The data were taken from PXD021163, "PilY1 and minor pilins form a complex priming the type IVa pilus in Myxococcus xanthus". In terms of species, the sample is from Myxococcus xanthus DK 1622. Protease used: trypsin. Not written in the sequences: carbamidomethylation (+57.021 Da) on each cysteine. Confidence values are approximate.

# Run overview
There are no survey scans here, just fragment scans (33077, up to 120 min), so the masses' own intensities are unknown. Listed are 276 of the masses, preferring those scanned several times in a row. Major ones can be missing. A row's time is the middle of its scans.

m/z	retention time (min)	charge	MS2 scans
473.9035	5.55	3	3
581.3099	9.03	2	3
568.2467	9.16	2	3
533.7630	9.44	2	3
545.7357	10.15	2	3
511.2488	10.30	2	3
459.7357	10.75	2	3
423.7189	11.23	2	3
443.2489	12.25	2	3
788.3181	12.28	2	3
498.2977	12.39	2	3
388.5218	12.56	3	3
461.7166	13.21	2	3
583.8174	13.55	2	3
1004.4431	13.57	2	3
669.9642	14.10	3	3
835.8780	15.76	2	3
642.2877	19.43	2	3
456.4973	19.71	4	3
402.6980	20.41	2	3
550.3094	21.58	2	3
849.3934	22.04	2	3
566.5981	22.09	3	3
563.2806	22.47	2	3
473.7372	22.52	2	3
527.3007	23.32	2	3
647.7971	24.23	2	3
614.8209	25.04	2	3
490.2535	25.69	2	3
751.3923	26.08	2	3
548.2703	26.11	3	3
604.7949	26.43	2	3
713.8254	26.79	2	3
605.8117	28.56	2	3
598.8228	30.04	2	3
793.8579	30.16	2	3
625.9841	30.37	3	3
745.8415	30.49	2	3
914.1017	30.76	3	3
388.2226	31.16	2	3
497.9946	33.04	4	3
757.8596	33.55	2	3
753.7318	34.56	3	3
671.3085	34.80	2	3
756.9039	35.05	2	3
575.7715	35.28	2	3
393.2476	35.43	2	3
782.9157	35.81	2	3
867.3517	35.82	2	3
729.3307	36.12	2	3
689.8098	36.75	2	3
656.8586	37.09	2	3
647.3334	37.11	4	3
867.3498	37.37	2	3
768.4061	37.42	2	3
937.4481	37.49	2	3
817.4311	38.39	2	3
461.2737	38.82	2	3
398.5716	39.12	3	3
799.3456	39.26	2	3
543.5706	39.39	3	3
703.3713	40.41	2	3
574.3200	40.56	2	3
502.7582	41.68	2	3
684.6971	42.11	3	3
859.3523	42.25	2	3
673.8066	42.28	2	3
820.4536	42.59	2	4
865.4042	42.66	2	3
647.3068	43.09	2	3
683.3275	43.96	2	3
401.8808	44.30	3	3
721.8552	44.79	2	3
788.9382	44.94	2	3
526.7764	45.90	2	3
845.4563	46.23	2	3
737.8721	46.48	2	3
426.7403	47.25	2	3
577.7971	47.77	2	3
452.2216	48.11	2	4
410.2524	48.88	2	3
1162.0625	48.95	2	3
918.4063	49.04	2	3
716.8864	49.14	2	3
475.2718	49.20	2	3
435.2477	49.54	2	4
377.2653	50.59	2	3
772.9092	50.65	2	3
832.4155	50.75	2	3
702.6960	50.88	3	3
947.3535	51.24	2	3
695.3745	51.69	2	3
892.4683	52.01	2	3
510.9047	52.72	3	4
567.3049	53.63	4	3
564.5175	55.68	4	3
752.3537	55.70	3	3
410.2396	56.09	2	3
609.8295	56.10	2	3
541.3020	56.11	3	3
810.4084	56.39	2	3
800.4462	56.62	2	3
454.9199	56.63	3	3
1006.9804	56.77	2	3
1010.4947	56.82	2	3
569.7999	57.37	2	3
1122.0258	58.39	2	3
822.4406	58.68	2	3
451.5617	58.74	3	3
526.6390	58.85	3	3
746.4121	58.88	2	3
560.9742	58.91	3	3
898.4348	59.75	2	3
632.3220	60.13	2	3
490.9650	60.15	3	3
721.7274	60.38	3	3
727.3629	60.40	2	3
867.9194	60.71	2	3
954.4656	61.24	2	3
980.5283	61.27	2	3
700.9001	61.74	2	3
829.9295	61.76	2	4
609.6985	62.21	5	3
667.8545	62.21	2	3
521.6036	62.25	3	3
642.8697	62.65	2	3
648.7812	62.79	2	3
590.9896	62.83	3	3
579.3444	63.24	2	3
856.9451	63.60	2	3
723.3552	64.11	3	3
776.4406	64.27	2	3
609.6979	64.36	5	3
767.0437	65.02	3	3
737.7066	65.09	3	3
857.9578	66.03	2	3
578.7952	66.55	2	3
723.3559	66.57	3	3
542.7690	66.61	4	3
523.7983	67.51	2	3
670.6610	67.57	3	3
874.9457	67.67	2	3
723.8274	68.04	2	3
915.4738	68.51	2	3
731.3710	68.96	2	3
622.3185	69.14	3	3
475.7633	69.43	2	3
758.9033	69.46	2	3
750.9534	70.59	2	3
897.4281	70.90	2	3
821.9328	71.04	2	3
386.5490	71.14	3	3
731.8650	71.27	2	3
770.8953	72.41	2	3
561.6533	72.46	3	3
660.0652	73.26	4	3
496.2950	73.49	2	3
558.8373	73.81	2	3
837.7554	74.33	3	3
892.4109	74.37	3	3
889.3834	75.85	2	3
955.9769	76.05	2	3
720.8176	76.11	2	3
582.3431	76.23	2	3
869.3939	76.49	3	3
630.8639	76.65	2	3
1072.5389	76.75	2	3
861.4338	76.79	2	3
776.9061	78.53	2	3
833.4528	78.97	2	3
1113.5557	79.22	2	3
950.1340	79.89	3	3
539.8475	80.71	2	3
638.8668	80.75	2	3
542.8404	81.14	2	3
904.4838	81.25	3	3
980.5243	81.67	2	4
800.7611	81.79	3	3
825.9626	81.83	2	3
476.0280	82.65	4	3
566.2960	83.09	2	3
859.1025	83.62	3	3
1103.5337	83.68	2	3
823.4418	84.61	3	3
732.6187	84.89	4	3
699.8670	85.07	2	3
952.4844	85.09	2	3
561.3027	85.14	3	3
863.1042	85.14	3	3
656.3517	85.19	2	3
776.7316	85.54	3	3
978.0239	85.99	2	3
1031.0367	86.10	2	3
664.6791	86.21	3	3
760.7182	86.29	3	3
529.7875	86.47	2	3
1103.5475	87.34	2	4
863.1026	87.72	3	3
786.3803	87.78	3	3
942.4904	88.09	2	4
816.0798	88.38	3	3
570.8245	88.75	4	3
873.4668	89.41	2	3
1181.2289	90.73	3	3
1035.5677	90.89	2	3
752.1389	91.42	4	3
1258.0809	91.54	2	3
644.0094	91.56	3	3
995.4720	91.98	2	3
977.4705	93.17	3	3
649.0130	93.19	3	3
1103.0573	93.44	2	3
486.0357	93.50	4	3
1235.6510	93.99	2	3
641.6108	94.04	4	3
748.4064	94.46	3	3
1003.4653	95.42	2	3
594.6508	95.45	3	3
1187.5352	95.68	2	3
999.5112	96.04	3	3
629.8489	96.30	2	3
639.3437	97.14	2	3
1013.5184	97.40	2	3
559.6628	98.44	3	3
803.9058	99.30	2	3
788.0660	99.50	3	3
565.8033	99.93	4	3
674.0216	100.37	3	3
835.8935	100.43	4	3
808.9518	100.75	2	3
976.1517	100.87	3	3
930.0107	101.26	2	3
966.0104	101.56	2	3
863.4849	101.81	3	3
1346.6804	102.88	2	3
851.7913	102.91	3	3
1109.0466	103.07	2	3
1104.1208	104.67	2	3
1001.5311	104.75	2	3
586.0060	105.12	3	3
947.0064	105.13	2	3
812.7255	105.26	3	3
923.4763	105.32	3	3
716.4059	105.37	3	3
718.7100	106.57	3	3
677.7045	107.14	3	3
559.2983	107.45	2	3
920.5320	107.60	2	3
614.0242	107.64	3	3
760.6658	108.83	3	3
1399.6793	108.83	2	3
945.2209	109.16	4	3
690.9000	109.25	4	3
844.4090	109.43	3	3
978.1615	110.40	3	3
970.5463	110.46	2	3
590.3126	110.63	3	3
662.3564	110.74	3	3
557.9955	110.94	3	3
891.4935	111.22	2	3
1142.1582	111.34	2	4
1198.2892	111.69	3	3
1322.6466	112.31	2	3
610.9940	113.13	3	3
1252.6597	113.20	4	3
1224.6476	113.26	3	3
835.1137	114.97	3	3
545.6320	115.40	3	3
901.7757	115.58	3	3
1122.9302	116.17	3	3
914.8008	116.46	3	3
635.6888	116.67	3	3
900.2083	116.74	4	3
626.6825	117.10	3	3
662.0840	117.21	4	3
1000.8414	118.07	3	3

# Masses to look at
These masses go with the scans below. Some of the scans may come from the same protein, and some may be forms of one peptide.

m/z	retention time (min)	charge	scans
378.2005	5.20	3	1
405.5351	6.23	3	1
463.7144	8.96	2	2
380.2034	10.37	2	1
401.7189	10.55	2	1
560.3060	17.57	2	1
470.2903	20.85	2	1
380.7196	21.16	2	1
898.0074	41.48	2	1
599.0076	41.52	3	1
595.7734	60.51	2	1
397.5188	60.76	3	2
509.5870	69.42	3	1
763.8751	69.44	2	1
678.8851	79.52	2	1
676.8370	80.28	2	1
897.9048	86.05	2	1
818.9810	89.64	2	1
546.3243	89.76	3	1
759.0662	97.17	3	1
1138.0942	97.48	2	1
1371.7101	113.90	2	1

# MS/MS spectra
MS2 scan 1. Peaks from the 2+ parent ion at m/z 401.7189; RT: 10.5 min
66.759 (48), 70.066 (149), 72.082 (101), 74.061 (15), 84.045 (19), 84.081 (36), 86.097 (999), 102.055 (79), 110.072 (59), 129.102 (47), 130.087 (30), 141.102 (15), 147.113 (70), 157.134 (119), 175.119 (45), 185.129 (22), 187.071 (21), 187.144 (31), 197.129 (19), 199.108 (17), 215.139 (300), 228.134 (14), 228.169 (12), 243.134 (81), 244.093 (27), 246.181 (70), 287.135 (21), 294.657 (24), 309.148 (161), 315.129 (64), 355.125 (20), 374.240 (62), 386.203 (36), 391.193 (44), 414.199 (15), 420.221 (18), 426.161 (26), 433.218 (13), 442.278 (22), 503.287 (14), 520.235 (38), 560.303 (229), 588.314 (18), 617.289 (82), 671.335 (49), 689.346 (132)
ID: LEGEGAVK, probability 99%
Protein: Aminopeptidase (MXAN_6822, Q1CXD4)
Fragment ions:
ion	m/z
imm V	72.082
imm E-H2O	84.045
imm K-NH3	84.081
imm L/I	86.097
imm E	102.055
y1-H2O	129.102
y1-NH3	130.087
y1	147.113
int(EG)	187.071
a2	215.139
int(GAV)	228.134
y2-H2O	228.169
b2	243.134
int(GEG)	244.093
y2	246.181
int(GEGA)	315.129
y4	374.240
y5	503.287
y6	560.303
y7-H2O	671.335
y7	689.346

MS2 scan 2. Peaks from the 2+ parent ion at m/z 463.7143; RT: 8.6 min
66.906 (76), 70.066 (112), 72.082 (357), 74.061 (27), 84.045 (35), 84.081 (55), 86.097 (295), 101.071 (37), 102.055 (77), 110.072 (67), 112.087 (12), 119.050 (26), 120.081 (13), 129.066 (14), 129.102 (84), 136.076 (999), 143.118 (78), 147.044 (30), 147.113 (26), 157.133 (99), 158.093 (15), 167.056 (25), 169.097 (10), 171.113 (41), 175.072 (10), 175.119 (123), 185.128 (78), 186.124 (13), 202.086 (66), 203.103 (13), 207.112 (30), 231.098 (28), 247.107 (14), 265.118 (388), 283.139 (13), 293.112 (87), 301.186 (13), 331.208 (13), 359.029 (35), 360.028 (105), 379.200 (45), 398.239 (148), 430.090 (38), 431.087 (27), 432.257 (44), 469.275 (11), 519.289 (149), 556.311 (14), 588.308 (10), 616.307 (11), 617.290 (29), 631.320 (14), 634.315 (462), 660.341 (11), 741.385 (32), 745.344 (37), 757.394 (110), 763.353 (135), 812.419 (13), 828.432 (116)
ID: YEDSTGVR, probability 99%
Protein: Aminopeptidase (MXAN_6822, Q1CXD4)
Fragment ions:
ion	m/z
imm V	72.082
imm T	74.061
imm E-H2O	84.045
imm E	102.055
imm R-NH3	112.087
imm Y	136.076
y1-NH3	158.093
y1	175.119
a2	265.118
b2	293.112
y3	331.208
y4	432.257
y5	519.289
y6-H2O	616.307
y6-NH3	617.290
y6	634.315
y7-H2O	745.344
y7	763.353

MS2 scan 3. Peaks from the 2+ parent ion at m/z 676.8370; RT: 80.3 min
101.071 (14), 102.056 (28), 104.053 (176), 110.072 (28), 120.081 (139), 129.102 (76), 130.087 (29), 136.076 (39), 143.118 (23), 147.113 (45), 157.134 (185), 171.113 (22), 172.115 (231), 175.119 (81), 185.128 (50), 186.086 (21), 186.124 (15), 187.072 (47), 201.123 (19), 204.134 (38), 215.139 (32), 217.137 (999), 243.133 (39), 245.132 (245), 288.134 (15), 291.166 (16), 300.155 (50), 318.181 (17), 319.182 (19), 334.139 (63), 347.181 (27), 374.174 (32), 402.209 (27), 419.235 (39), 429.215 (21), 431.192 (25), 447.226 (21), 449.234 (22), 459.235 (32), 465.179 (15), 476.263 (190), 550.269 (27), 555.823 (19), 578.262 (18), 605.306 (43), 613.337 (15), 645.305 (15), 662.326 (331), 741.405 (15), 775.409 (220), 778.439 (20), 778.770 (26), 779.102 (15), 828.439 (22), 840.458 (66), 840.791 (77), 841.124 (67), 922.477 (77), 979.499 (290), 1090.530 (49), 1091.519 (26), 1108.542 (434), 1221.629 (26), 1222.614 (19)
ID: MIEGFLGEGPFR, probability 99%
Protein: Aminopeptidase (MXAN_6822, Q1CXD4)
Fragment ions:
ion	m/z
imm E	102.056
imm M	104.053
imm F	120.081
int(LG-CO)	143.118
int(LG)	171.113
y1	175.119
int(EG)	187.072
int(IE-CO)	215.139
a2	217.137
int(IE)	243.133
b2	245.132
int(IEG)	300.155
int(GFL)	318.181
int(EGF)	334.139
b3	374.174
y3-NH3	402.209
y3	419.235
b4	431.192
int(IEGF)	447.226
y4-NH3	459.235
y4	476.263
a5	550.269
b5	578.262
y5	605.306
y6-NH3	645.305
y6	662.326
y7	775.409
y8	922.477
y9	979.499
y10-H2O	1090.530
y10-NH3	1091.519
y10	1108.542
y11	1221.629

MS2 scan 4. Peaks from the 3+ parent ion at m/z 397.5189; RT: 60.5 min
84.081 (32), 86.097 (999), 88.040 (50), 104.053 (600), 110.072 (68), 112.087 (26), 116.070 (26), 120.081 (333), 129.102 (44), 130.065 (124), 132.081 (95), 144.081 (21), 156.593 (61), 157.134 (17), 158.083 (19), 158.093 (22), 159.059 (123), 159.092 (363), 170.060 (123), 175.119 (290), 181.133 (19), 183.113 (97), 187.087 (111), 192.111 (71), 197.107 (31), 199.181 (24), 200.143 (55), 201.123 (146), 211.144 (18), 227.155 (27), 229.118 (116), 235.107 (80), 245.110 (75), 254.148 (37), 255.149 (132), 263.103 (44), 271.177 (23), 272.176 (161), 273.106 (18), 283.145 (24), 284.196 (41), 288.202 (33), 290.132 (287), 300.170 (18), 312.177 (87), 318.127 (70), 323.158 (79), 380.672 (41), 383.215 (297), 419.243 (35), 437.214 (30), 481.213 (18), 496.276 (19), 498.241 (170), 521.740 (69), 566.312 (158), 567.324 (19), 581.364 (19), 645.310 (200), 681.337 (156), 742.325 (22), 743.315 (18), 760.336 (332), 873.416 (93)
ID: MWLDFDAHR, probability 98%
Protein: Aminopeptidase (MXAN_6822, Q1CXD4)
Fragment ions:
ion	m/z
imm L/I	86.097
imm D	88.040
imm M	104.053
imm H	110.072
imm R-NH3	112.087
imm F	120.081
y2++	156.593
y1-NH3	158.093
imm W	159.092
y1	175.119
y3++	192.111
int(LD-CO)	201.123
int(LD)	229.118
int(DF-CO)	235.107
int(DF)	263.103
int(WL-CO)	272.176
a2	290.132
int(WL)	300.170
y2	312.177
b2	318.127
y5++	323.158
y6++	380.672
y3	383.215
y7++	437.214
y4-NH3	481.213
y4	498.241
y8-NH3++	521.740
y5	645.310
y6-H2O	742.325
y6-NH3	743.315
y6	760.336
y7	873.416

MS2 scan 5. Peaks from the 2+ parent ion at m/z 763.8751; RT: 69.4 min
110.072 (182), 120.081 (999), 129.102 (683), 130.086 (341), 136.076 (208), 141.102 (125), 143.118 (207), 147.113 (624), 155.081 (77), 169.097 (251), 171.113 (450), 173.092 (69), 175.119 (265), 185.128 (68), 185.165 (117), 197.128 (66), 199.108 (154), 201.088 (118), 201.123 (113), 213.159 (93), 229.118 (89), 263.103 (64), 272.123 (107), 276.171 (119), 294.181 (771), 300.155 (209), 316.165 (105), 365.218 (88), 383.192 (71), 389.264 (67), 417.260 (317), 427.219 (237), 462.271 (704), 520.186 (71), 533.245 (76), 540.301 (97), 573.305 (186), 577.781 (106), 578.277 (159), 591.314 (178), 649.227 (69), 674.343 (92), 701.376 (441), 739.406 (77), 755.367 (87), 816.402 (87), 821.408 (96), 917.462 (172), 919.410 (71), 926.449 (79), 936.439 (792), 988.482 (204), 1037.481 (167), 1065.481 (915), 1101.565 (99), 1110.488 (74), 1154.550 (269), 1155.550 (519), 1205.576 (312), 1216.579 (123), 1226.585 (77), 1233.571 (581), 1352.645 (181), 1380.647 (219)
ID: RLFPCFDEPAFK, probability 99%
Protein: Aminopeptidase (MXAN_6822, Q1CXD4)
Fragment ions:
ion	m/z
imm F	120.081
y1-H2O	129.102
y1-NH3	130.086
int(PA-CO)	141.102
y1	147.113
int(PA)	169.097
int(FD)	263.103
y2-H2O	276.171
y2	294.181
int(PAF)	316.165
y3	365.218
a3	389.264
b3	417.260
y4	462.271
int(PCFD)	520.186
b8++	533.245
y5-H2O	573.305
y5	591.314
int(PCFDE)	649.227
b5	674.343
precursor-NH3++	755.367
b6	821.408
b7-NH3	919.410
b7	936.439
a8	1037.481
b8	1065.481
y9	1110.488
a10	1205.576
b10	1233.571
y11-H2O	1352.645
b11	1380.647

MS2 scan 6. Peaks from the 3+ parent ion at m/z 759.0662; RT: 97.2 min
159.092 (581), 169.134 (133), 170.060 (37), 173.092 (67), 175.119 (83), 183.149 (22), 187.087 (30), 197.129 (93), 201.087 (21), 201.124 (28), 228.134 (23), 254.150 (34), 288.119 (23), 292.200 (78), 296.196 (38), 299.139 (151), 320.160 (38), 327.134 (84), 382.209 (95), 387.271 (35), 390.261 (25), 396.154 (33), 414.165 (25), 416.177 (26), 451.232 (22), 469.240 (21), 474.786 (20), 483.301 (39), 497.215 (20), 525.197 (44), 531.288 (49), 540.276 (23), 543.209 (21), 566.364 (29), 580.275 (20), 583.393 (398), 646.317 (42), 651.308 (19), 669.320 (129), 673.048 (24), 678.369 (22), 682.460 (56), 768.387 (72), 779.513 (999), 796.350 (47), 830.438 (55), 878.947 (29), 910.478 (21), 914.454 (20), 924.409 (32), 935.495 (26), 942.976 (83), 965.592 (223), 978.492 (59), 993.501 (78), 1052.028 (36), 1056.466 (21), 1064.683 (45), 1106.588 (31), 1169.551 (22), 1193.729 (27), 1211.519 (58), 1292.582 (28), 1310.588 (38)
ID: YYSEPGVQSAEVWPVPVVLR, probability 99%
Protein: Aminopeptidase (MXAN_6822, Q1CXD4)
Fragment ions:
ion	m/z
imm W	159.092
int(PV-CO)	169.134
int(AE-CO)	173.092
y1	175.119
int(PV)	197.129
int(AE)	201.087
int(VQ)	228.134
int(PGV)	254.150
int(SAE)	288.119
y5++	292.200
int(VPV)	296.196
a2	299.139
b2	327.134
int(PGVQ)	382.209
y3	387.271
y7++	390.261
b3-H2O	396.154
b3	414.165
int(QSAE)	416.177
int(PGVQS)	469.240
y8-NH3++	474.786
y8++	483.301
b4-H2O	525.197
int(PGVQSA)	540.276
b4	543.209
y5-NH3	566.364
y5	583.393
y6	682.460
y7	779.513
b7	796.350
b8	924.409
y8	965.592
b11	1211.519
b12-H2O	1292.582
b12	1310.588

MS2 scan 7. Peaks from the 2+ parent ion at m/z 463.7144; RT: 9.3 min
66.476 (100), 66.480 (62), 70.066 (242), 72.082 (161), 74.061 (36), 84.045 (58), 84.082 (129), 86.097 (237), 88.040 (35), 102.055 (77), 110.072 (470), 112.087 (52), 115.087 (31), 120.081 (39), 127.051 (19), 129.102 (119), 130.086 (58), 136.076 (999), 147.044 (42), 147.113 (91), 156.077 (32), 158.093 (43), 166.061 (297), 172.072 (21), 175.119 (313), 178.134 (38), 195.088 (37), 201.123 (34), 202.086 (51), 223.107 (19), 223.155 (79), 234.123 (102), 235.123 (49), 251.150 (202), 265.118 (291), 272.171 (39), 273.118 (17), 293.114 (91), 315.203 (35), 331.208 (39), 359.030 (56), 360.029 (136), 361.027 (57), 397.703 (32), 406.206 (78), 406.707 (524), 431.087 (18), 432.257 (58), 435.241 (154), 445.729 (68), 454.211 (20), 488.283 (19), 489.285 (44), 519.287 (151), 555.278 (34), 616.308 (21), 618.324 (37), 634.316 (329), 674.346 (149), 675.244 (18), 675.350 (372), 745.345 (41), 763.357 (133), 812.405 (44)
The same precursor as scan 2. Shared peaks include that scan's b2, y1, y3, y4, y5, y6 and y7.
ID: YEDSTGVR, probability 99%
Protein: Aminopeptidase (MXAN_6822, Q1CXD4)
Fragment ions:
ion	m/z
imm V	72.082
imm T	74.061
imm E-H2O	84.045
imm D	88.040
imm E	102.055
imm R-NH3	112.087
imm Y	136.076
y1-NH3	158.093
y1	175.119
a2	265.118
b2	293.114
y3	331.208
y4	432.257
y5	519.287
y6-H2O	616.308
y6	634.316
y7-H2O	745.345
y7	763.357

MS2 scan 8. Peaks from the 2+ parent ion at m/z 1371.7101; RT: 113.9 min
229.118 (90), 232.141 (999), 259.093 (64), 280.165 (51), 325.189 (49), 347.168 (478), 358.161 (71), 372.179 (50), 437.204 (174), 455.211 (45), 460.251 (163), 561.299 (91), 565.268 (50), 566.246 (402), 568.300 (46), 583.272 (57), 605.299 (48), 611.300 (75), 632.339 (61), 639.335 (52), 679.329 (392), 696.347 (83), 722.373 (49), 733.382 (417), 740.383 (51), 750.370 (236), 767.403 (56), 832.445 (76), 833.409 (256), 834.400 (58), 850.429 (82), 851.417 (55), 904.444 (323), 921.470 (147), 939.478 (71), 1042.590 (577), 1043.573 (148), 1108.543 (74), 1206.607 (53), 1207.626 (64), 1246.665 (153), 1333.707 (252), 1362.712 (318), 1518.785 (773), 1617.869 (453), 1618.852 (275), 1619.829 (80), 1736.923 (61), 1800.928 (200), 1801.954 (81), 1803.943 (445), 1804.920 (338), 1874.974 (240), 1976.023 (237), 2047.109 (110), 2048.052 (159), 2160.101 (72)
ID: QPVEELATAWVGQSGFPLVTATLDGR, probability 99%
Protein: Aminopeptidase (MXAN_6822, Q1CXD4)
Fragment ions:
ion	m/z
int(VE)	229.118
y2	232.141
int(EE)	259.093
b3	325.189
y3	347.168
int(VEE)	358.161
int(EEL)	372.179
b4-NH3	437.204
int(PVEE)	455.211
y4	460.251
y5	561.299
b5-H2O	565.268
b5-NH3	566.246
int(PVEEL)	568.300
b5	583.272
y6	632.339
int(PVEELA)	639.335
b6-NH3	679.329
b6	696.347
y14-H2O++	722.373
y7	733.382
b7-NH3	750.370
b7	767.403
y8	832.445
b8-H2O	850.429
b8-NH3	851.417
b9-H2O	921.470
b9	939.478
y10	1042.590
b10-NH3	1108.543
b11-H2O	1206.607
y12	1246.665
y13	1333.707
precursor-H2O++	1362.712
y15	1518.785
y16	1617.869
y17	1803.943
y18	1874.974
y19	1976.023

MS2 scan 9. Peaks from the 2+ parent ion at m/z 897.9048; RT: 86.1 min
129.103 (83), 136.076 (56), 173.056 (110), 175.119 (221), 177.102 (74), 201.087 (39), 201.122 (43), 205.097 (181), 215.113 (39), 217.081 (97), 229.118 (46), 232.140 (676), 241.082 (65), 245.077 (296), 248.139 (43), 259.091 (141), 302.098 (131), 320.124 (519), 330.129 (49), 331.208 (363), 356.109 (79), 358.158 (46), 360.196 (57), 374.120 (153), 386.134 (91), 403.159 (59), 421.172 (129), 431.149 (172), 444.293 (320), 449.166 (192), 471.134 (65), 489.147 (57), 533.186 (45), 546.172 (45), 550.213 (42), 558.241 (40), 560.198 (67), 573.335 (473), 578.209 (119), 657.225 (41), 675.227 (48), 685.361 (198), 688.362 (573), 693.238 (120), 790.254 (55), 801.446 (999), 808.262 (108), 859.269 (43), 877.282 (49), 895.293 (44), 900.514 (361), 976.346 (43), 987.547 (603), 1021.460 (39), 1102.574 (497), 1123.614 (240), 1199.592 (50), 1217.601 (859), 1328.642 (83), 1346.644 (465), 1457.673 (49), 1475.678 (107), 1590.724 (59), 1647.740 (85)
ID: FGDEEDDSVLDELVGR, probability 99%
Protein: Aminopeptidase (MXAN_6822, Q1CXD4)
Fragment ions:
ion	m/z
int(GD)	173.056
y1	175.119
a2	177.102
int(LD-CO)	201.122
b2	205.097
y2-NH3	215.113
int(DE-CO)	217.081
int(LD)	229.118
y2	232.140
int(EE-H2O)	241.082
int(DE)	245.077
int(EE)	259.091
int(GDE)	302.098
b3	320.124
y3	331.208
int(DEE-H2O)	356.109
int(LDE)	358.158
int(DEE)	374.120
a4	421.172
y4	444.293
b4	449.166
int(DEED)	489.147
a5	550.213
b5-H2O	560.198
y5	573.335
b5	578.209
b6-H2O	675.227
y6	688.362
b6	693.238
b7-H2O	790.254
y7	801.446
b7	808.262
b8-H2O	877.282
b8	895.293
y8	900.514
b9-H2O	976.346
y9	987.547
y10	1102.574
y11-H2O	1199.592
y11	1217.601
y12-H2O	1328.642
y12	1346.644
y13-H2O	1457.673
y13	1475.678
y14	1590.724
y15	1647.740

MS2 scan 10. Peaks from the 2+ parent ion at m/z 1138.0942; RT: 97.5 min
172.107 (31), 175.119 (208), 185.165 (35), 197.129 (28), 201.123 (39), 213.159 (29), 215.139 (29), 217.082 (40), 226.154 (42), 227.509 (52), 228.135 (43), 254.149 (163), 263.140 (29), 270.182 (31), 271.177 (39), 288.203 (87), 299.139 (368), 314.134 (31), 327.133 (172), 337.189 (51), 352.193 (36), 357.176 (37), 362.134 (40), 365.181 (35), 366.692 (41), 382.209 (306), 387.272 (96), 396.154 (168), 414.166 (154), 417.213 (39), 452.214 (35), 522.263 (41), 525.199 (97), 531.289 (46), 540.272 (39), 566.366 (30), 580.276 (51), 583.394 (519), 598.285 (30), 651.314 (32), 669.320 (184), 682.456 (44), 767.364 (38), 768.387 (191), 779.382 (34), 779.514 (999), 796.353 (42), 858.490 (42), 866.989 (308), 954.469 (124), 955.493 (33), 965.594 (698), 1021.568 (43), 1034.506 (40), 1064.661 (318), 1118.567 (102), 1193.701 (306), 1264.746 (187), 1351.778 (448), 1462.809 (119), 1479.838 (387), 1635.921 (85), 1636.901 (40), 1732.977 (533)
The same neutral mass as scan 6, in a different charge state and at about the same time. The peaks in common include that scan's b3, b7, y1, y3, y5, y6, y7 and y8.
ID: YYSEPGVQSAEVWPVPVVLR, probability 99%
Protein: Aminopeptidase (MXAN_6822, Q1CXD4)
Fragment ions:
ion	m/z
y1	175.119
int(VL-CO)	185.165
int(PV)	197.129
int(VL)	213.159
int(SE)	217.082
int(VQ)	228.135
int(PGV)	254.149
y2-NH3	271.177
y2	288.203
a2	299.139
int(SEP)	314.134
b2	327.133
int(PGVQ)	382.209
y3	387.272
b3-H2O	396.154
b3	414.166
b4-H2O	525.199
y5-NH3	566.366
y5	583.394
y6	682.456
y7	779.514
b7	796.353
y16++	866.989
y8	965.594
y9	1064.661
y10	1193.701
y11	1264.746
y12	1351.778
y13-NH3	1462.809
y13	1479.838
y15	1635.921
y16	1732.977

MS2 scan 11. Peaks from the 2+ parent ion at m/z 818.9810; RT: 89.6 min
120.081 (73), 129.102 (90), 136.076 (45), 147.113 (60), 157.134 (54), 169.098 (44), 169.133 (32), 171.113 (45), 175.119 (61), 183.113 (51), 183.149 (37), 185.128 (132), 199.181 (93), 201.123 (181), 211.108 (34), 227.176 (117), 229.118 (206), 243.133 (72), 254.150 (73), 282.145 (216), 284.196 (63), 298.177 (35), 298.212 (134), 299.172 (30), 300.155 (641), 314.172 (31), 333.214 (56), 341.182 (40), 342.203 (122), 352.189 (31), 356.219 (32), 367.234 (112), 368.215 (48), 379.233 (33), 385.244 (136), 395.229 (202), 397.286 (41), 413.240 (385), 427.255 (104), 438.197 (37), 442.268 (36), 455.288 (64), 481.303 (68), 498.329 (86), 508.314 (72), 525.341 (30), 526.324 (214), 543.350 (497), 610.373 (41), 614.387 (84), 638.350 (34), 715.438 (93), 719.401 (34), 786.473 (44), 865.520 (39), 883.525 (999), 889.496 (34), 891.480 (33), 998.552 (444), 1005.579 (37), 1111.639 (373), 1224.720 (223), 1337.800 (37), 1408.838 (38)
ID: EVALLLDPATAPLSVK, probability 99%
Protein: Aminopeptidase (MXAN_6822, Q1CXD4)
Fragment ions:
ion	m/z
y1-H2O	129.102
y1	147.113
int(AL-CO)	157.134
int(PA)	169.098
int(VA)	171.113
int(AL)	185.128
int(LL-CO)	199.181
a2	201.123
b2-H2O	211.108
int(LL)	227.176
b2	229.118
b3-H2O	282.145
int(VAL)	284.196
int(PLS)	298.177
int(ALL)	298.212
b3	300.155
y3	333.214
int(PATA)	341.182
int(LLD)	342.203
a4	385.244
b4-H2O	395.229
b4	413.240
y9++	442.268
int(LLLD)	455.288
a5	498.329
b5-H2O	508.314
y5-H2O	525.341
b5	526.324
y5	543.350
y6	614.387
y7	715.438
y8	786.473
y9-H2O	865.520
y9	883.525
y10	998.552
y11	1111.639
y12	1224.720
y13	1337.800
y14	1408.838

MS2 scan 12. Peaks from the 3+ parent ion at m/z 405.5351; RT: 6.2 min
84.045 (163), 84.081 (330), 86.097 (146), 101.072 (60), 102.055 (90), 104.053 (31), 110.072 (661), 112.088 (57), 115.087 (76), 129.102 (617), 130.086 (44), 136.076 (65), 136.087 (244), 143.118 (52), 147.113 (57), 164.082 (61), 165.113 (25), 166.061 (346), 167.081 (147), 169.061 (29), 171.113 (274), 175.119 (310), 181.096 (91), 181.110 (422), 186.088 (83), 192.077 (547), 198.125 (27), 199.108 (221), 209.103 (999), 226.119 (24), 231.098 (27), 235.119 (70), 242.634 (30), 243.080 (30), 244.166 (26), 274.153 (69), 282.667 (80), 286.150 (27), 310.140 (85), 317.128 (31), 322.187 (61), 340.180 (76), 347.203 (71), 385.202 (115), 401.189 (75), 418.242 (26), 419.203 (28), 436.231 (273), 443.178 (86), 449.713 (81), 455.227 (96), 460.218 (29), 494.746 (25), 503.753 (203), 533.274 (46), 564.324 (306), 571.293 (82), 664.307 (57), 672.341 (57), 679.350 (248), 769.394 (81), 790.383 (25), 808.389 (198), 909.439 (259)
ID: AHPTEDKNFR, probability 99%
Protein: Aminopeptidase (MXAN_6822, Q1CXD4)
Fragment ions:
ion	m/z
imm E-H2O	84.045
imm K-NH3	84.081
imm E	102.055
imm H	110.072
imm R-NH3	112.088
int(PT-CO)	171.113
y1	175.119
int(PT-H2O)	181.096
a2	181.110
int(PT)	199.108
b2	209.103
int(TE)	231.098
int(HP)	235.119
y4-NH3++	274.153
y4++	282.667
y2	322.187
y5++	340.180
y3-NH3	419.203
y3	436.231
int(PTED)	443.178
y7++	455.227
y8-H2O++	494.746
y8++	503.753
y4	564.324
y5	679.350
y6-H2O	790.383
y6	808.389
y7	909.439
Likely also present: QMGQPTSHATR, charge 3, m/z 405.20; its peaks: b3 317.128, y3 347.203, y5 571.293, y6 672.341, y7 769.394

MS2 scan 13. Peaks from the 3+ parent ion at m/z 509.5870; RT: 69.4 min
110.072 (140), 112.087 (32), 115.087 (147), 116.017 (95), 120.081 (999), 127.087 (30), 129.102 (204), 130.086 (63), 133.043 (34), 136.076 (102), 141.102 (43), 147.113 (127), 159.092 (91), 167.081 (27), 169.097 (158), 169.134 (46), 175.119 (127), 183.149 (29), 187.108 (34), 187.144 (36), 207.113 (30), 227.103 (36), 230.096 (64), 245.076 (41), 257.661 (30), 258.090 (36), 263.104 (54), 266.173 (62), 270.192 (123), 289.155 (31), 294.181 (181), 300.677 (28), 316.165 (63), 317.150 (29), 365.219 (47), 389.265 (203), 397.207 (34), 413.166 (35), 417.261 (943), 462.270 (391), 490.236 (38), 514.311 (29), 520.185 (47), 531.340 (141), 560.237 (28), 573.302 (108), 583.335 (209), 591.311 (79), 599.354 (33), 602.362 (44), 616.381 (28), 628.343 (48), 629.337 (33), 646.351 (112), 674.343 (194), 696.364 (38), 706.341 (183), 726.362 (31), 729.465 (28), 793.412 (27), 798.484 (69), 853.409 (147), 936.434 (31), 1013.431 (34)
Same neutral mass as scan 5, at another charge and at about the same time. Shared peaks include scan 5's b3, b5, b7, y1, y2, y3, y4 and y5.
ID: RLFPCFDEPAFK, probability 99%
Protein: Aminopeptidase (MXAN_6822, Q1CXD4)
Fragment ions:
ion	m/z
imm R-NH3	112.087
imm F	120.081
b2-NH3++	127.087
y1-H2O	129.102
y1-NH3	130.086
imm C(cam)	133.043
int(PA-CO)	141.102
y1	147.113
int(PA)	169.097
int(EP)	227.103
int(PC-CO)	230.096
int(DE)	245.076
b4++	257.661
int(PC)	258.090
int(FD)	263.104
b2	270.192
y2	294.181
int(PAF)	316.165
y3	365.219
a3	389.265
int(DEPA)	413.166
b3	417.261
y4	462.270
b4	514.311
int(PCFD)	520.185
y5-H2O	573.302
y5	591.311
a5	646.351
b5	674.343
y6	706.341
y7	853.409
b7	936.434
y8	1013.431
Likely also present: KLFLNLPVADLKR, charge 3, m/z 509.65; its peaks: y1 175.119, y5 602.362, b5 616.381, b6 729.465, y7 798.484

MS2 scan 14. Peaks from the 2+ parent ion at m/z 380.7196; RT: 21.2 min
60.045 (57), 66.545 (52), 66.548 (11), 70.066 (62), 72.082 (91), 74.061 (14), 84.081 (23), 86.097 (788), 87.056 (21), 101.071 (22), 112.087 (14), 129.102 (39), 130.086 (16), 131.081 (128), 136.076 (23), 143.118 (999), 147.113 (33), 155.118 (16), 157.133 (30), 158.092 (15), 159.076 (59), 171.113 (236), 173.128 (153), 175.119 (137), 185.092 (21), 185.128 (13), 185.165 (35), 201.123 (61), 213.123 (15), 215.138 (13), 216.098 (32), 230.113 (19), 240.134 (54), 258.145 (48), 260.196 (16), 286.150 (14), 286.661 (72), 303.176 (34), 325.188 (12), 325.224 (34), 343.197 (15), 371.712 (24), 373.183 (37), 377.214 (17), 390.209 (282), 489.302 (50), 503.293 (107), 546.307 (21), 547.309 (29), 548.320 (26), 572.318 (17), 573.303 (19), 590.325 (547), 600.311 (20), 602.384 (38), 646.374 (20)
ID: GLSLSQR, probability 99%
Protein: Aminopeptidase (MXAN_6822, Q1CXD4)
Fragment ions:
ion	m/z
imm S	60.045
imm L/I	86.097
imm Q	101.071
imm R-NH3	112.087
a2	143.118
y1-NH3	158.092
b2	171.113
int(LS-CO)	173.128
y1	175.119
int(LS)	201.123
int(SQ)	216.098
b3-H2O	240.134
b3	258.145
y2-NH3	286.150
y5-H2O++	286.661
y2	303.176
precursor-H2O++	371.712
y3-NH3	373.183
y3	390.209
y4	503.293
y5-H2O	572.318
y5-NH3	573.303
y5	590.325

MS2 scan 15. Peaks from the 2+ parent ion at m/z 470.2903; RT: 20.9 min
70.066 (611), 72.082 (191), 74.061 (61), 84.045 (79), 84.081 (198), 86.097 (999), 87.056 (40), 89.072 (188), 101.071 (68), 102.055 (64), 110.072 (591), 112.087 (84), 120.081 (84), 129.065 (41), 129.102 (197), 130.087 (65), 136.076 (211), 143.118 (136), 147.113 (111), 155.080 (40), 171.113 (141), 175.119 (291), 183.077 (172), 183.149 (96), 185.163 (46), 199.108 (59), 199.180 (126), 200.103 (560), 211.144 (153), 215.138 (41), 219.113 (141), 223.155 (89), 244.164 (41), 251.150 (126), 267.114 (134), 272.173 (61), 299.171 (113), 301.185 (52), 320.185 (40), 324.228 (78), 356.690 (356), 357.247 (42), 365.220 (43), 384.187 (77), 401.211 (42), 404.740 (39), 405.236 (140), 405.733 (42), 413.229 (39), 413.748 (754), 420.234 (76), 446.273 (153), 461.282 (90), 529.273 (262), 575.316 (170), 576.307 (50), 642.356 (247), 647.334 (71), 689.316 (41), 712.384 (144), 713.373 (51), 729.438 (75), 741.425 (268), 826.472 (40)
ID: LPTSIRPR, probability 90%
Protein: Aminopeptidase (MXAN_6822, Q1CXD4)
Fragment ions:
ion	m/z
imm P	70.066
imm T	74.061
imm L/I	86.097
imm R-NH3	112.087
y1	175.119
a2	183.149
b2	211.144
y2	272.173
y6++	365.220
y7-H2O++	404.740
y7-NH3++	405.236
y7++	413.748
precursor-H2O++	461.282
y6	729.438

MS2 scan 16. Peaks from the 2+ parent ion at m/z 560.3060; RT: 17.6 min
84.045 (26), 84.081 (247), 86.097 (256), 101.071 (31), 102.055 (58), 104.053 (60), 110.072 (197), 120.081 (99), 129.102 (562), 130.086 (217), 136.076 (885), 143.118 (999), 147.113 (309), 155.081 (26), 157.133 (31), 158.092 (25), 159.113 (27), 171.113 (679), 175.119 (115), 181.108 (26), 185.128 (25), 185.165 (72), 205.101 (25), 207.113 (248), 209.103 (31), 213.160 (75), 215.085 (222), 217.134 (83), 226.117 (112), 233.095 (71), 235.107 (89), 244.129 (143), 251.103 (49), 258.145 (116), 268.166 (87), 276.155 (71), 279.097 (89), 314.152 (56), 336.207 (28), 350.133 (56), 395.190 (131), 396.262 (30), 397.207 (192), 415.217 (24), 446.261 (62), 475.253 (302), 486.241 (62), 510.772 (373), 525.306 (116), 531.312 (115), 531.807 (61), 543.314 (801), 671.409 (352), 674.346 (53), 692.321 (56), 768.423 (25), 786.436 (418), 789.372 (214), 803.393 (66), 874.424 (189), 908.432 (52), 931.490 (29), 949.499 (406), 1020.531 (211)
ID: VAYDKPGLEK, probability 99%
Protein: Aminopeptidase (MXAN_6822, Q1CXD4)
Fragment ions:
ion	m/z
imm E-H2O	84.045
imm K-NH3	84.081
imm L/I	86.097
imm E	102.055
y1-H2O	129.102
y1-NH3	130.086
imm Y	136.076
a2	143.118
y1	147.113
int(PG)	155.081
b2	171.113
int(AY-CO)	207.113
int(AY)	235.107
int(DK)	244.129
int(YD-CO)	251.103
y2-H2O	258.145
int(PGL)	268.166
y2	276.155
int(YD)	279.097
y6++	336.207
int(AYD)	350.133
int(KPGL)	396.262
int(PGLE)	397.207
y4	446.261
y8++	475.253
y9++	510.772
y5-H2O	525.306
y5	543.314
y6	671.409
b6	674.346
y7-H2O	768.423
y7	786.436
y8-H2O	931.490
y8	949.499
y9	1020.531

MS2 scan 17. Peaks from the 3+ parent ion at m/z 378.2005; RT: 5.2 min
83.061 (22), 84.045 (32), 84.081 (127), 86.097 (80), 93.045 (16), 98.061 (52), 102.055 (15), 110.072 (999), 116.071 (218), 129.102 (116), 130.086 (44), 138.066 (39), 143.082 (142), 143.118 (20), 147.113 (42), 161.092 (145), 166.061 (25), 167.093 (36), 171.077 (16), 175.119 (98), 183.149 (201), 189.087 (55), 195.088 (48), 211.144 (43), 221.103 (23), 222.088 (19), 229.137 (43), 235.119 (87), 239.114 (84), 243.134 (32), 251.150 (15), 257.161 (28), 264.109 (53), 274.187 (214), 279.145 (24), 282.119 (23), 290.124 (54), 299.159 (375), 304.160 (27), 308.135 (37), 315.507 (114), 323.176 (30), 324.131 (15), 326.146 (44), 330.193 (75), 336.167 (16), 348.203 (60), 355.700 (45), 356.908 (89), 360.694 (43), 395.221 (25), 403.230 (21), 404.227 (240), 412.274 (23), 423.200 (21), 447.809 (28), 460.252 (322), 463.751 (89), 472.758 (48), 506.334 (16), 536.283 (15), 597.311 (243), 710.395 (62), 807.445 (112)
ID: STHPIHGEVR, probability 99%
Protein: Aminopeptidase (MXAN_6822, Q1CXD4)
Fragment ions:
ion	m/z
imm E-H2O	84.045
imm L/I	86.097
imm E	102.055
imm H	110.072
a2	161.092
int(HG-CO)	167.093
b2-H2O	171.077
y1	175.119
int(PI-CO)	183.149
b2	189.087
int(HG)	195.088
int(PI)	211.144
int(TH-H2O)	221.103
int(HP)	235.119
int(TH)	239.114
int(IH)	251.150
y2-NH3	257.161
y2	274.187
y5++	299.159
b3-H2O	308.135
y8+++	315.507
int(HGE)	324.131
b3	326.146
int(THP)	336.167
int(HPI)	348.203
y6++	355.700
y7-H2O++	395.221
y3	403.230
y7++	404.227
b4	423.200
y4	460.252
y8-H2O++	463.751
y8++	472.758
b5	536.283
y5	597.311
y6	710.395
y7	807.445

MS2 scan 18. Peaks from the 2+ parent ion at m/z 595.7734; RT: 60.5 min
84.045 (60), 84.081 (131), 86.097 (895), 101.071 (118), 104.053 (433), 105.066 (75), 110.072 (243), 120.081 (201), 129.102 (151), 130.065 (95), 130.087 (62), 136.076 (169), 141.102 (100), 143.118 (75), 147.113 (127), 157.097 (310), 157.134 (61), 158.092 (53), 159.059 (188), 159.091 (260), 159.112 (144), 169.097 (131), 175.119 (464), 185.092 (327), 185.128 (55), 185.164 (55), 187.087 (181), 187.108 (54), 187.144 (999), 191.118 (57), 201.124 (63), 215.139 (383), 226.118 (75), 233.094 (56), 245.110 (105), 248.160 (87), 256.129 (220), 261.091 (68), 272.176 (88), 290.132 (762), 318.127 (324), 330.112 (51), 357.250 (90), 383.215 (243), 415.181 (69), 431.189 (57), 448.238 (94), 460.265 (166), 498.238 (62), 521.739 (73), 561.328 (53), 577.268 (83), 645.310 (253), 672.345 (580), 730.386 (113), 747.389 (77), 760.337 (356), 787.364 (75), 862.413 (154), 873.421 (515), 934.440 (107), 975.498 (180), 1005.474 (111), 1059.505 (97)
The same neutral mass as scan 4, at another charge and at about the same time. The peaks in common include that scan's b2, y1, y3, y4, y5, y6 and y7.
ID: MWLDFDAHR, probability 99%
Protein: Aminopeptidase (MXAN_6822, Q1CXD4)
Fragment ions:
ion	m/z
imm L/I	86.097
imm M	104.053
imm H	110.072
imm F	120.081
y1-NH3	158.092
imm W	159.091
y1	175.119
a2	290.132
b2	318.127
y3	383.215
y4	498.238
y8-NH3++	521.739
y5	645.310
y6	760.337
y7	873.421
y8	1059.505
Likely also present: TLIDDALAETK, charge 2, m/z 595.32; its peaks: y1 147.113, b2 215.139, y2 248.160, y4 448.238, y5 561.328, y7 747.389, y8 862.413, y9 975.498

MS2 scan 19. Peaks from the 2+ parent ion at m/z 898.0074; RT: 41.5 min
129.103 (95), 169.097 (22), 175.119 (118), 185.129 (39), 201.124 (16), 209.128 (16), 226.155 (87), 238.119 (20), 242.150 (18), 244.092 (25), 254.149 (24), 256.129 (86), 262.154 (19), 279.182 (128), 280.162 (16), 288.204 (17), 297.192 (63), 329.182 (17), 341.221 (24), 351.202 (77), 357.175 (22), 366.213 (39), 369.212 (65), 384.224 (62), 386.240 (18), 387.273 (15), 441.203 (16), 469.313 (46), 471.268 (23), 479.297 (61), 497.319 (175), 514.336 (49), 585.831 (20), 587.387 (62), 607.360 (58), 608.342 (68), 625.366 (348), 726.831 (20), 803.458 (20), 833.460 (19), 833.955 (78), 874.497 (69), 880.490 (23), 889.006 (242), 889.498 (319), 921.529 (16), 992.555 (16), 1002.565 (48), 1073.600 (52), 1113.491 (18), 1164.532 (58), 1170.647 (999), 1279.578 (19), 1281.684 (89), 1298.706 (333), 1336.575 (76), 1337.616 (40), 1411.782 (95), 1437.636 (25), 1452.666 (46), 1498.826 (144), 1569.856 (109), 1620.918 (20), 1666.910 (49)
ID: KPASIQPAQASETVVLR, probability 99%
Protein: Aminopeptidase (MXAN_6822, Q1CXD4)
Fragment ions:
ion	m/z
int(PA)	169.097
y1	175.119
int(SI)	201.124
b2-NH3	209.128
b2	226.155
int(PAS-H2O)	238.119
int(IQ)	242.150
int(PAS)	256.129
b3-H2O	279.182
b3-NH3	280.162
y2	288.204
b3	297.192
int(SIQ)	329.182
b4-H2O	366.213
int(PASI)	369.212
b4	384.224
y3	387.273
y4-NH3	469.313
b5-H2O	479.297
y11++	585.831
y5	587.387
b6-H2O	607.360
b6-NH3	608.342
b6	625.366
y7	803.458
y16++	833.955
y8	874.497
precursor-H2O++	889.006
precursor-NH3++	889.498
b9	921.529
b10	992.555
y9	1002.565
y10	1073.600
y11	1170.647
y12-NH3	1281.684
y12	1298.706
y13	1411.782
y14	1498.826
y15	1569.856
b16	1620.918
y16	1666.910

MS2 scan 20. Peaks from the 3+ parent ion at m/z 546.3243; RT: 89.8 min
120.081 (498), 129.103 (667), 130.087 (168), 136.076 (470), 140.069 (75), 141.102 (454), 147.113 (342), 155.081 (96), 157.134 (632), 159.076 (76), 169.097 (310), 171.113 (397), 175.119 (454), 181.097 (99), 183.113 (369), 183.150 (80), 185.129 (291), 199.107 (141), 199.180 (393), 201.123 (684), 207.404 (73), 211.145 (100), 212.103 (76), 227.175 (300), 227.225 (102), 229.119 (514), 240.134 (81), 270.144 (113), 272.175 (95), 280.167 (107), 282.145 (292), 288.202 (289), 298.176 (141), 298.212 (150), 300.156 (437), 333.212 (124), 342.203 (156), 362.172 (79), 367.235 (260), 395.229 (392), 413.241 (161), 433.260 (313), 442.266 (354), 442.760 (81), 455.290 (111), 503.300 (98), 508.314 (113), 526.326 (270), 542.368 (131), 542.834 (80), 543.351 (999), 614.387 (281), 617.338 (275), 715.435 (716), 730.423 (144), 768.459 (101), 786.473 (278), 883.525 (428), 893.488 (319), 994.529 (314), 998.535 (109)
Same neutral mass as scan 11, in a different charge state and at about the same time. Recurring here: scan 11's y1, y3, y5, y6, y7, y8, y9 and y9++.
ID: EVALLLDPATAPLSVK, probability 99%
Protein: Aminopeptidase (MXAN_6822, Q1CXD4)
Fragment ions:
ion	m/z
y1-H2O	129.103
y1-NH3	130.087
int(PA-CO)	141.102
y1	147.113
int(AL-CO)	157.134
int(PA)	169.097
int(VA)	171.113
int(PL-CO)	183.150
int(AL)	185.129
int(LL-CO)	199.180
a2	201.123
int(PL)	211.145
int(LL)	227.175
b2	229.119
int(PAT)	270.144
int(PLS-H2O)	280.167
b3-H2O	282.145
int(PLS)	298.176
int(ALL)	298.212
b3	300.156
y3	333.212
int(LLD)	342.203
b4-H2O	395.229
b4	413.241
y9-H2O++	433.260
y9++	442.266
int(LLLD)	455.290
b5-H2O	508.314
b5	526.326
y5	543.351
y6	614.387
y7	715.435
y8-H2O	768.459
y8	786.473
y9	883.525

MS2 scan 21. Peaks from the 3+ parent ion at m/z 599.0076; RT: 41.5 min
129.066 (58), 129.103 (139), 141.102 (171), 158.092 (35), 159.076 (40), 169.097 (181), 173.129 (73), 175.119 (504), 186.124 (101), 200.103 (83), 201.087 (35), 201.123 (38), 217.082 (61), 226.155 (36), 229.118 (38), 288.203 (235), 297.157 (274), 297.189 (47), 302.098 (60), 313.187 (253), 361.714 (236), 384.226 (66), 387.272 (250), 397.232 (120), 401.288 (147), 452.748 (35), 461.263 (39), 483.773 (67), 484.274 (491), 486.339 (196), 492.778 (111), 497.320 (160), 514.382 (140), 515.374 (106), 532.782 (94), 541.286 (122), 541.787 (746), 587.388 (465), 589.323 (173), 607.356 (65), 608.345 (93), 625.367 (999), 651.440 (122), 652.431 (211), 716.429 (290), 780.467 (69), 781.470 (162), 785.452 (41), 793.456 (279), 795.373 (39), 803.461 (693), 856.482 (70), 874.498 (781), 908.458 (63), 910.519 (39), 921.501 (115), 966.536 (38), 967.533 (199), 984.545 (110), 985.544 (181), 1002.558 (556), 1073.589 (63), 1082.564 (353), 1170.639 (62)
Same neutral mass as scan 19, in a different charge state and at about the same time. The peaks in common include scan 19's y2, y3, y5, y7, y8, y9, y10 and y11.
ID: KPASIQPAQASETVVLR, probability 99%
Protein: Aminopeptidase (MXAN_6822, Q1CXD4)
Fragment ions:
ion	m/z
int(PA-CO)	141.102
y1-NH3	158.092
int(AS)	159.076
int(PA)	169.097
int(SI-CO)	173.129
y1	175.119
int(AQ)	200.103
int(SI)	201.123
int(SE)	217.082
b2	226.155
y2	288.203
int(QPA)	297.157
b3	297.189
b6++	313.187
b7++	361.714
b4	384.226
y3	387.272
b8++	397.232
b9-NH3++	452.748
b9++	461.263
y4	486.339
y9-H2O++	492.778
y5	587.388
b6-H2O	607.356
b6-NH3	608.345
b6	625.367
y6	716.429
y7-H2O	785.452
b8	793.456
y7	803.461
y8-H2O	856.482
y8	874.498
y9-H2O	984.545
y9	1002.558
y10	1073.589
y11	1170.639

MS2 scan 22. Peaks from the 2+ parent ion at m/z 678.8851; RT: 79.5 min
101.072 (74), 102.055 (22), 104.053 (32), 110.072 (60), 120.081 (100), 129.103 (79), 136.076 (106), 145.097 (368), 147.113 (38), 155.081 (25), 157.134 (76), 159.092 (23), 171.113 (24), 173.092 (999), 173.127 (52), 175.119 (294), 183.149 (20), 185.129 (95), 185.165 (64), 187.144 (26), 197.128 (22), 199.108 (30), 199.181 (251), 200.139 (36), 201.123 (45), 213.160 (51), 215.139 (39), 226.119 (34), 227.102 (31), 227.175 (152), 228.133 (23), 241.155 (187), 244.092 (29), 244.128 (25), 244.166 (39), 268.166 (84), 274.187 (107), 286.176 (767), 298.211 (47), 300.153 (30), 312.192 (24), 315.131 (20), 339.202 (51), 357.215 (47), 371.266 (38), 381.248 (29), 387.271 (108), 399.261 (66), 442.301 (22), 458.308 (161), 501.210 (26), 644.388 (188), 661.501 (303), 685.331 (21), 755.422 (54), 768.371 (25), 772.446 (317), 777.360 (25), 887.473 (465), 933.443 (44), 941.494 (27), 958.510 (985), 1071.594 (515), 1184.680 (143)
ID: TALLADQWALVR, probability 99%
Protein: Aminopeptidase (MXAN_6822, Q1CXD4)
Fragment ions:
ion	m/z
imm Q	101.072
a2	145.097
b2-H2O	155.081
int(AL-CO)	157.134
imm W	159.092
b2	173.092
y1	175.119
int(AL)	185.129
int(LV-CO)	185.165
int(LL-CO)	199.181
int(LV)	213.160
int(LL)	227.175
int(DQ)	244.092
b3-H2O	268.166
y2	274.187
b3	286.176
int(ALL)	298.211
int(LAD)	300.153
int(ADQ)	315.131
a4	371.266
b4-H2O	381.248
y3	387.271
b4	399.261
y4	458.308
int(ADQW)	501.210
y5	644.388
y6-NH3	755.422
y6	772.446
y7	887.473
y8	958.510
y9	1071.594
y10	1184.680

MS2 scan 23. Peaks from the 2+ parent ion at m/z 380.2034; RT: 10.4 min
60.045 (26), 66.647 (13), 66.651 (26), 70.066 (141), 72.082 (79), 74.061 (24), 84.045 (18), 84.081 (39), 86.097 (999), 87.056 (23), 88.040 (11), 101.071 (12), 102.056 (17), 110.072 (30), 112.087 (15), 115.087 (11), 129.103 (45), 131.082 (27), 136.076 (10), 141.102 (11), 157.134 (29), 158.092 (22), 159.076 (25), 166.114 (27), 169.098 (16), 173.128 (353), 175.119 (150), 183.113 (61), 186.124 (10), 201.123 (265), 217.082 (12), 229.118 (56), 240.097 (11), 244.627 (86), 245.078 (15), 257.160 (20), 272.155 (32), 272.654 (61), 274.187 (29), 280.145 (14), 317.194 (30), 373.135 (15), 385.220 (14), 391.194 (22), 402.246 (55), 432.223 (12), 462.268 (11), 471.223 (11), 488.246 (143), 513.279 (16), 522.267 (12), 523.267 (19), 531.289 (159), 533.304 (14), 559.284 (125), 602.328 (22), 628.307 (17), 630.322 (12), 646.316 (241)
ID: SLAPSER, probability 90%
Protein: Aminopeptidase (MXAN_6822, Q1CXD4)
Fragment ions:
ion	m/z
a1	60.045
imm P	70.066
imm E-H2O	84.045
imm L/I	86.097
imm E	102.056
imm R-NH3	112.087
int(AP-CO)	141.102
y1-NH3	158.092
int(AP)	169.098
a2	173.128
y1	175.119
b2-H2O	183.113
b2	201.123
int(SE)	217.082
y4++	244.627
y5++	280.145
y3	391.194
y4-NH3	471.223
y4	488.246
y5	559.284

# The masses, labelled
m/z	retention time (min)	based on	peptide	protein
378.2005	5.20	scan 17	STHPIHGEVR	Aminopeptidase (Q1CXD4)
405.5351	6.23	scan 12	AHPTEDKNFR	Aminopeptidase (Q1CXD4)
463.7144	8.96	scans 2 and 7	YEDSTGVR	Aminopeptidase (Q1CXD4)
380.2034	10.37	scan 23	SLAPSER	Aminopeptidase (Q1CXD4)
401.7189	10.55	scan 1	LEGEGAVK	Aminopeptidase (Q1CXD4)
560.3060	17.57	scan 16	VAYDKPGLEK	Aminopeptidase (Q1CXD4)
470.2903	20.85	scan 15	LPTSIRPR	Aminopeptidase (Q1CXD4)
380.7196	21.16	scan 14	GLSLSQR	Aminopeptidase (Q1CXD4)
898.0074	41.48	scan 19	KPASIQPAQASETVVLR	Aminopeptidase (Q1CXD4)
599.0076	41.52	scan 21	KPASIQPAQASETVVLR	Aminopeptidase (Q1CXD4)
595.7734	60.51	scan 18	MWLDFDAHR	Aminopeptidase (Q1CXD4)
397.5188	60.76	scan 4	MWLDFDAHR	Aminopeptidase (Q1CXD4)
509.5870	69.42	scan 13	RLFPCFDEPAFK	Aminopeptidase (Q1CXD4)
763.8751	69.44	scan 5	RLFPCFDEPAFK	Aminopeptidase (Q1CXD4)
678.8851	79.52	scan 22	TALLADQWALVR	Aminopeptidase (Q1CXD4)
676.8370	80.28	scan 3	MIEGFLGEGPFR	Aminopeptidase (Q1CXD4)
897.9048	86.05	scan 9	FGDEEDDSVLDELVGR	Aminopeptidase (Q1CXD4)
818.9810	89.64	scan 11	EVALLLDPATAPLSVK	Aminopeptidase (Q1CXD4)
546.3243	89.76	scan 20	EVALLLDPATAPLSVK	Aminopeptidase (Q1CXD4)
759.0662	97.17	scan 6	YYSEPGVQSAEVWPVPVVLR	Aminopeptidase (Q1CXD4)
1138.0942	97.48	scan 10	YYSEPGVQSAEVWPVPVVLR	Aminopeptidase (Q1CXD4)
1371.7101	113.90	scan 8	QPVEELATAWVGQSGFPLVTATLDGR	Aminopeptidase (Q1CXD4)

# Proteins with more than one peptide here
- Scans 1, 2, 3, 4, 5, 6, 7, 8, 9, 10, 11, 12, 13, 14, 15, 16, 17, 18, 19, 20, 21, 22 and 23: 17 peptides of Aminopeptidase (MXAN_6822, Q1CXD4). These scans cover residues 2-19, 73-89, 134-145, 273-288, 340-348, 359-368, 391-402, 432-464, 466-493, 508-515, 529-538, 545-563 and 579-594 of its 850 residues.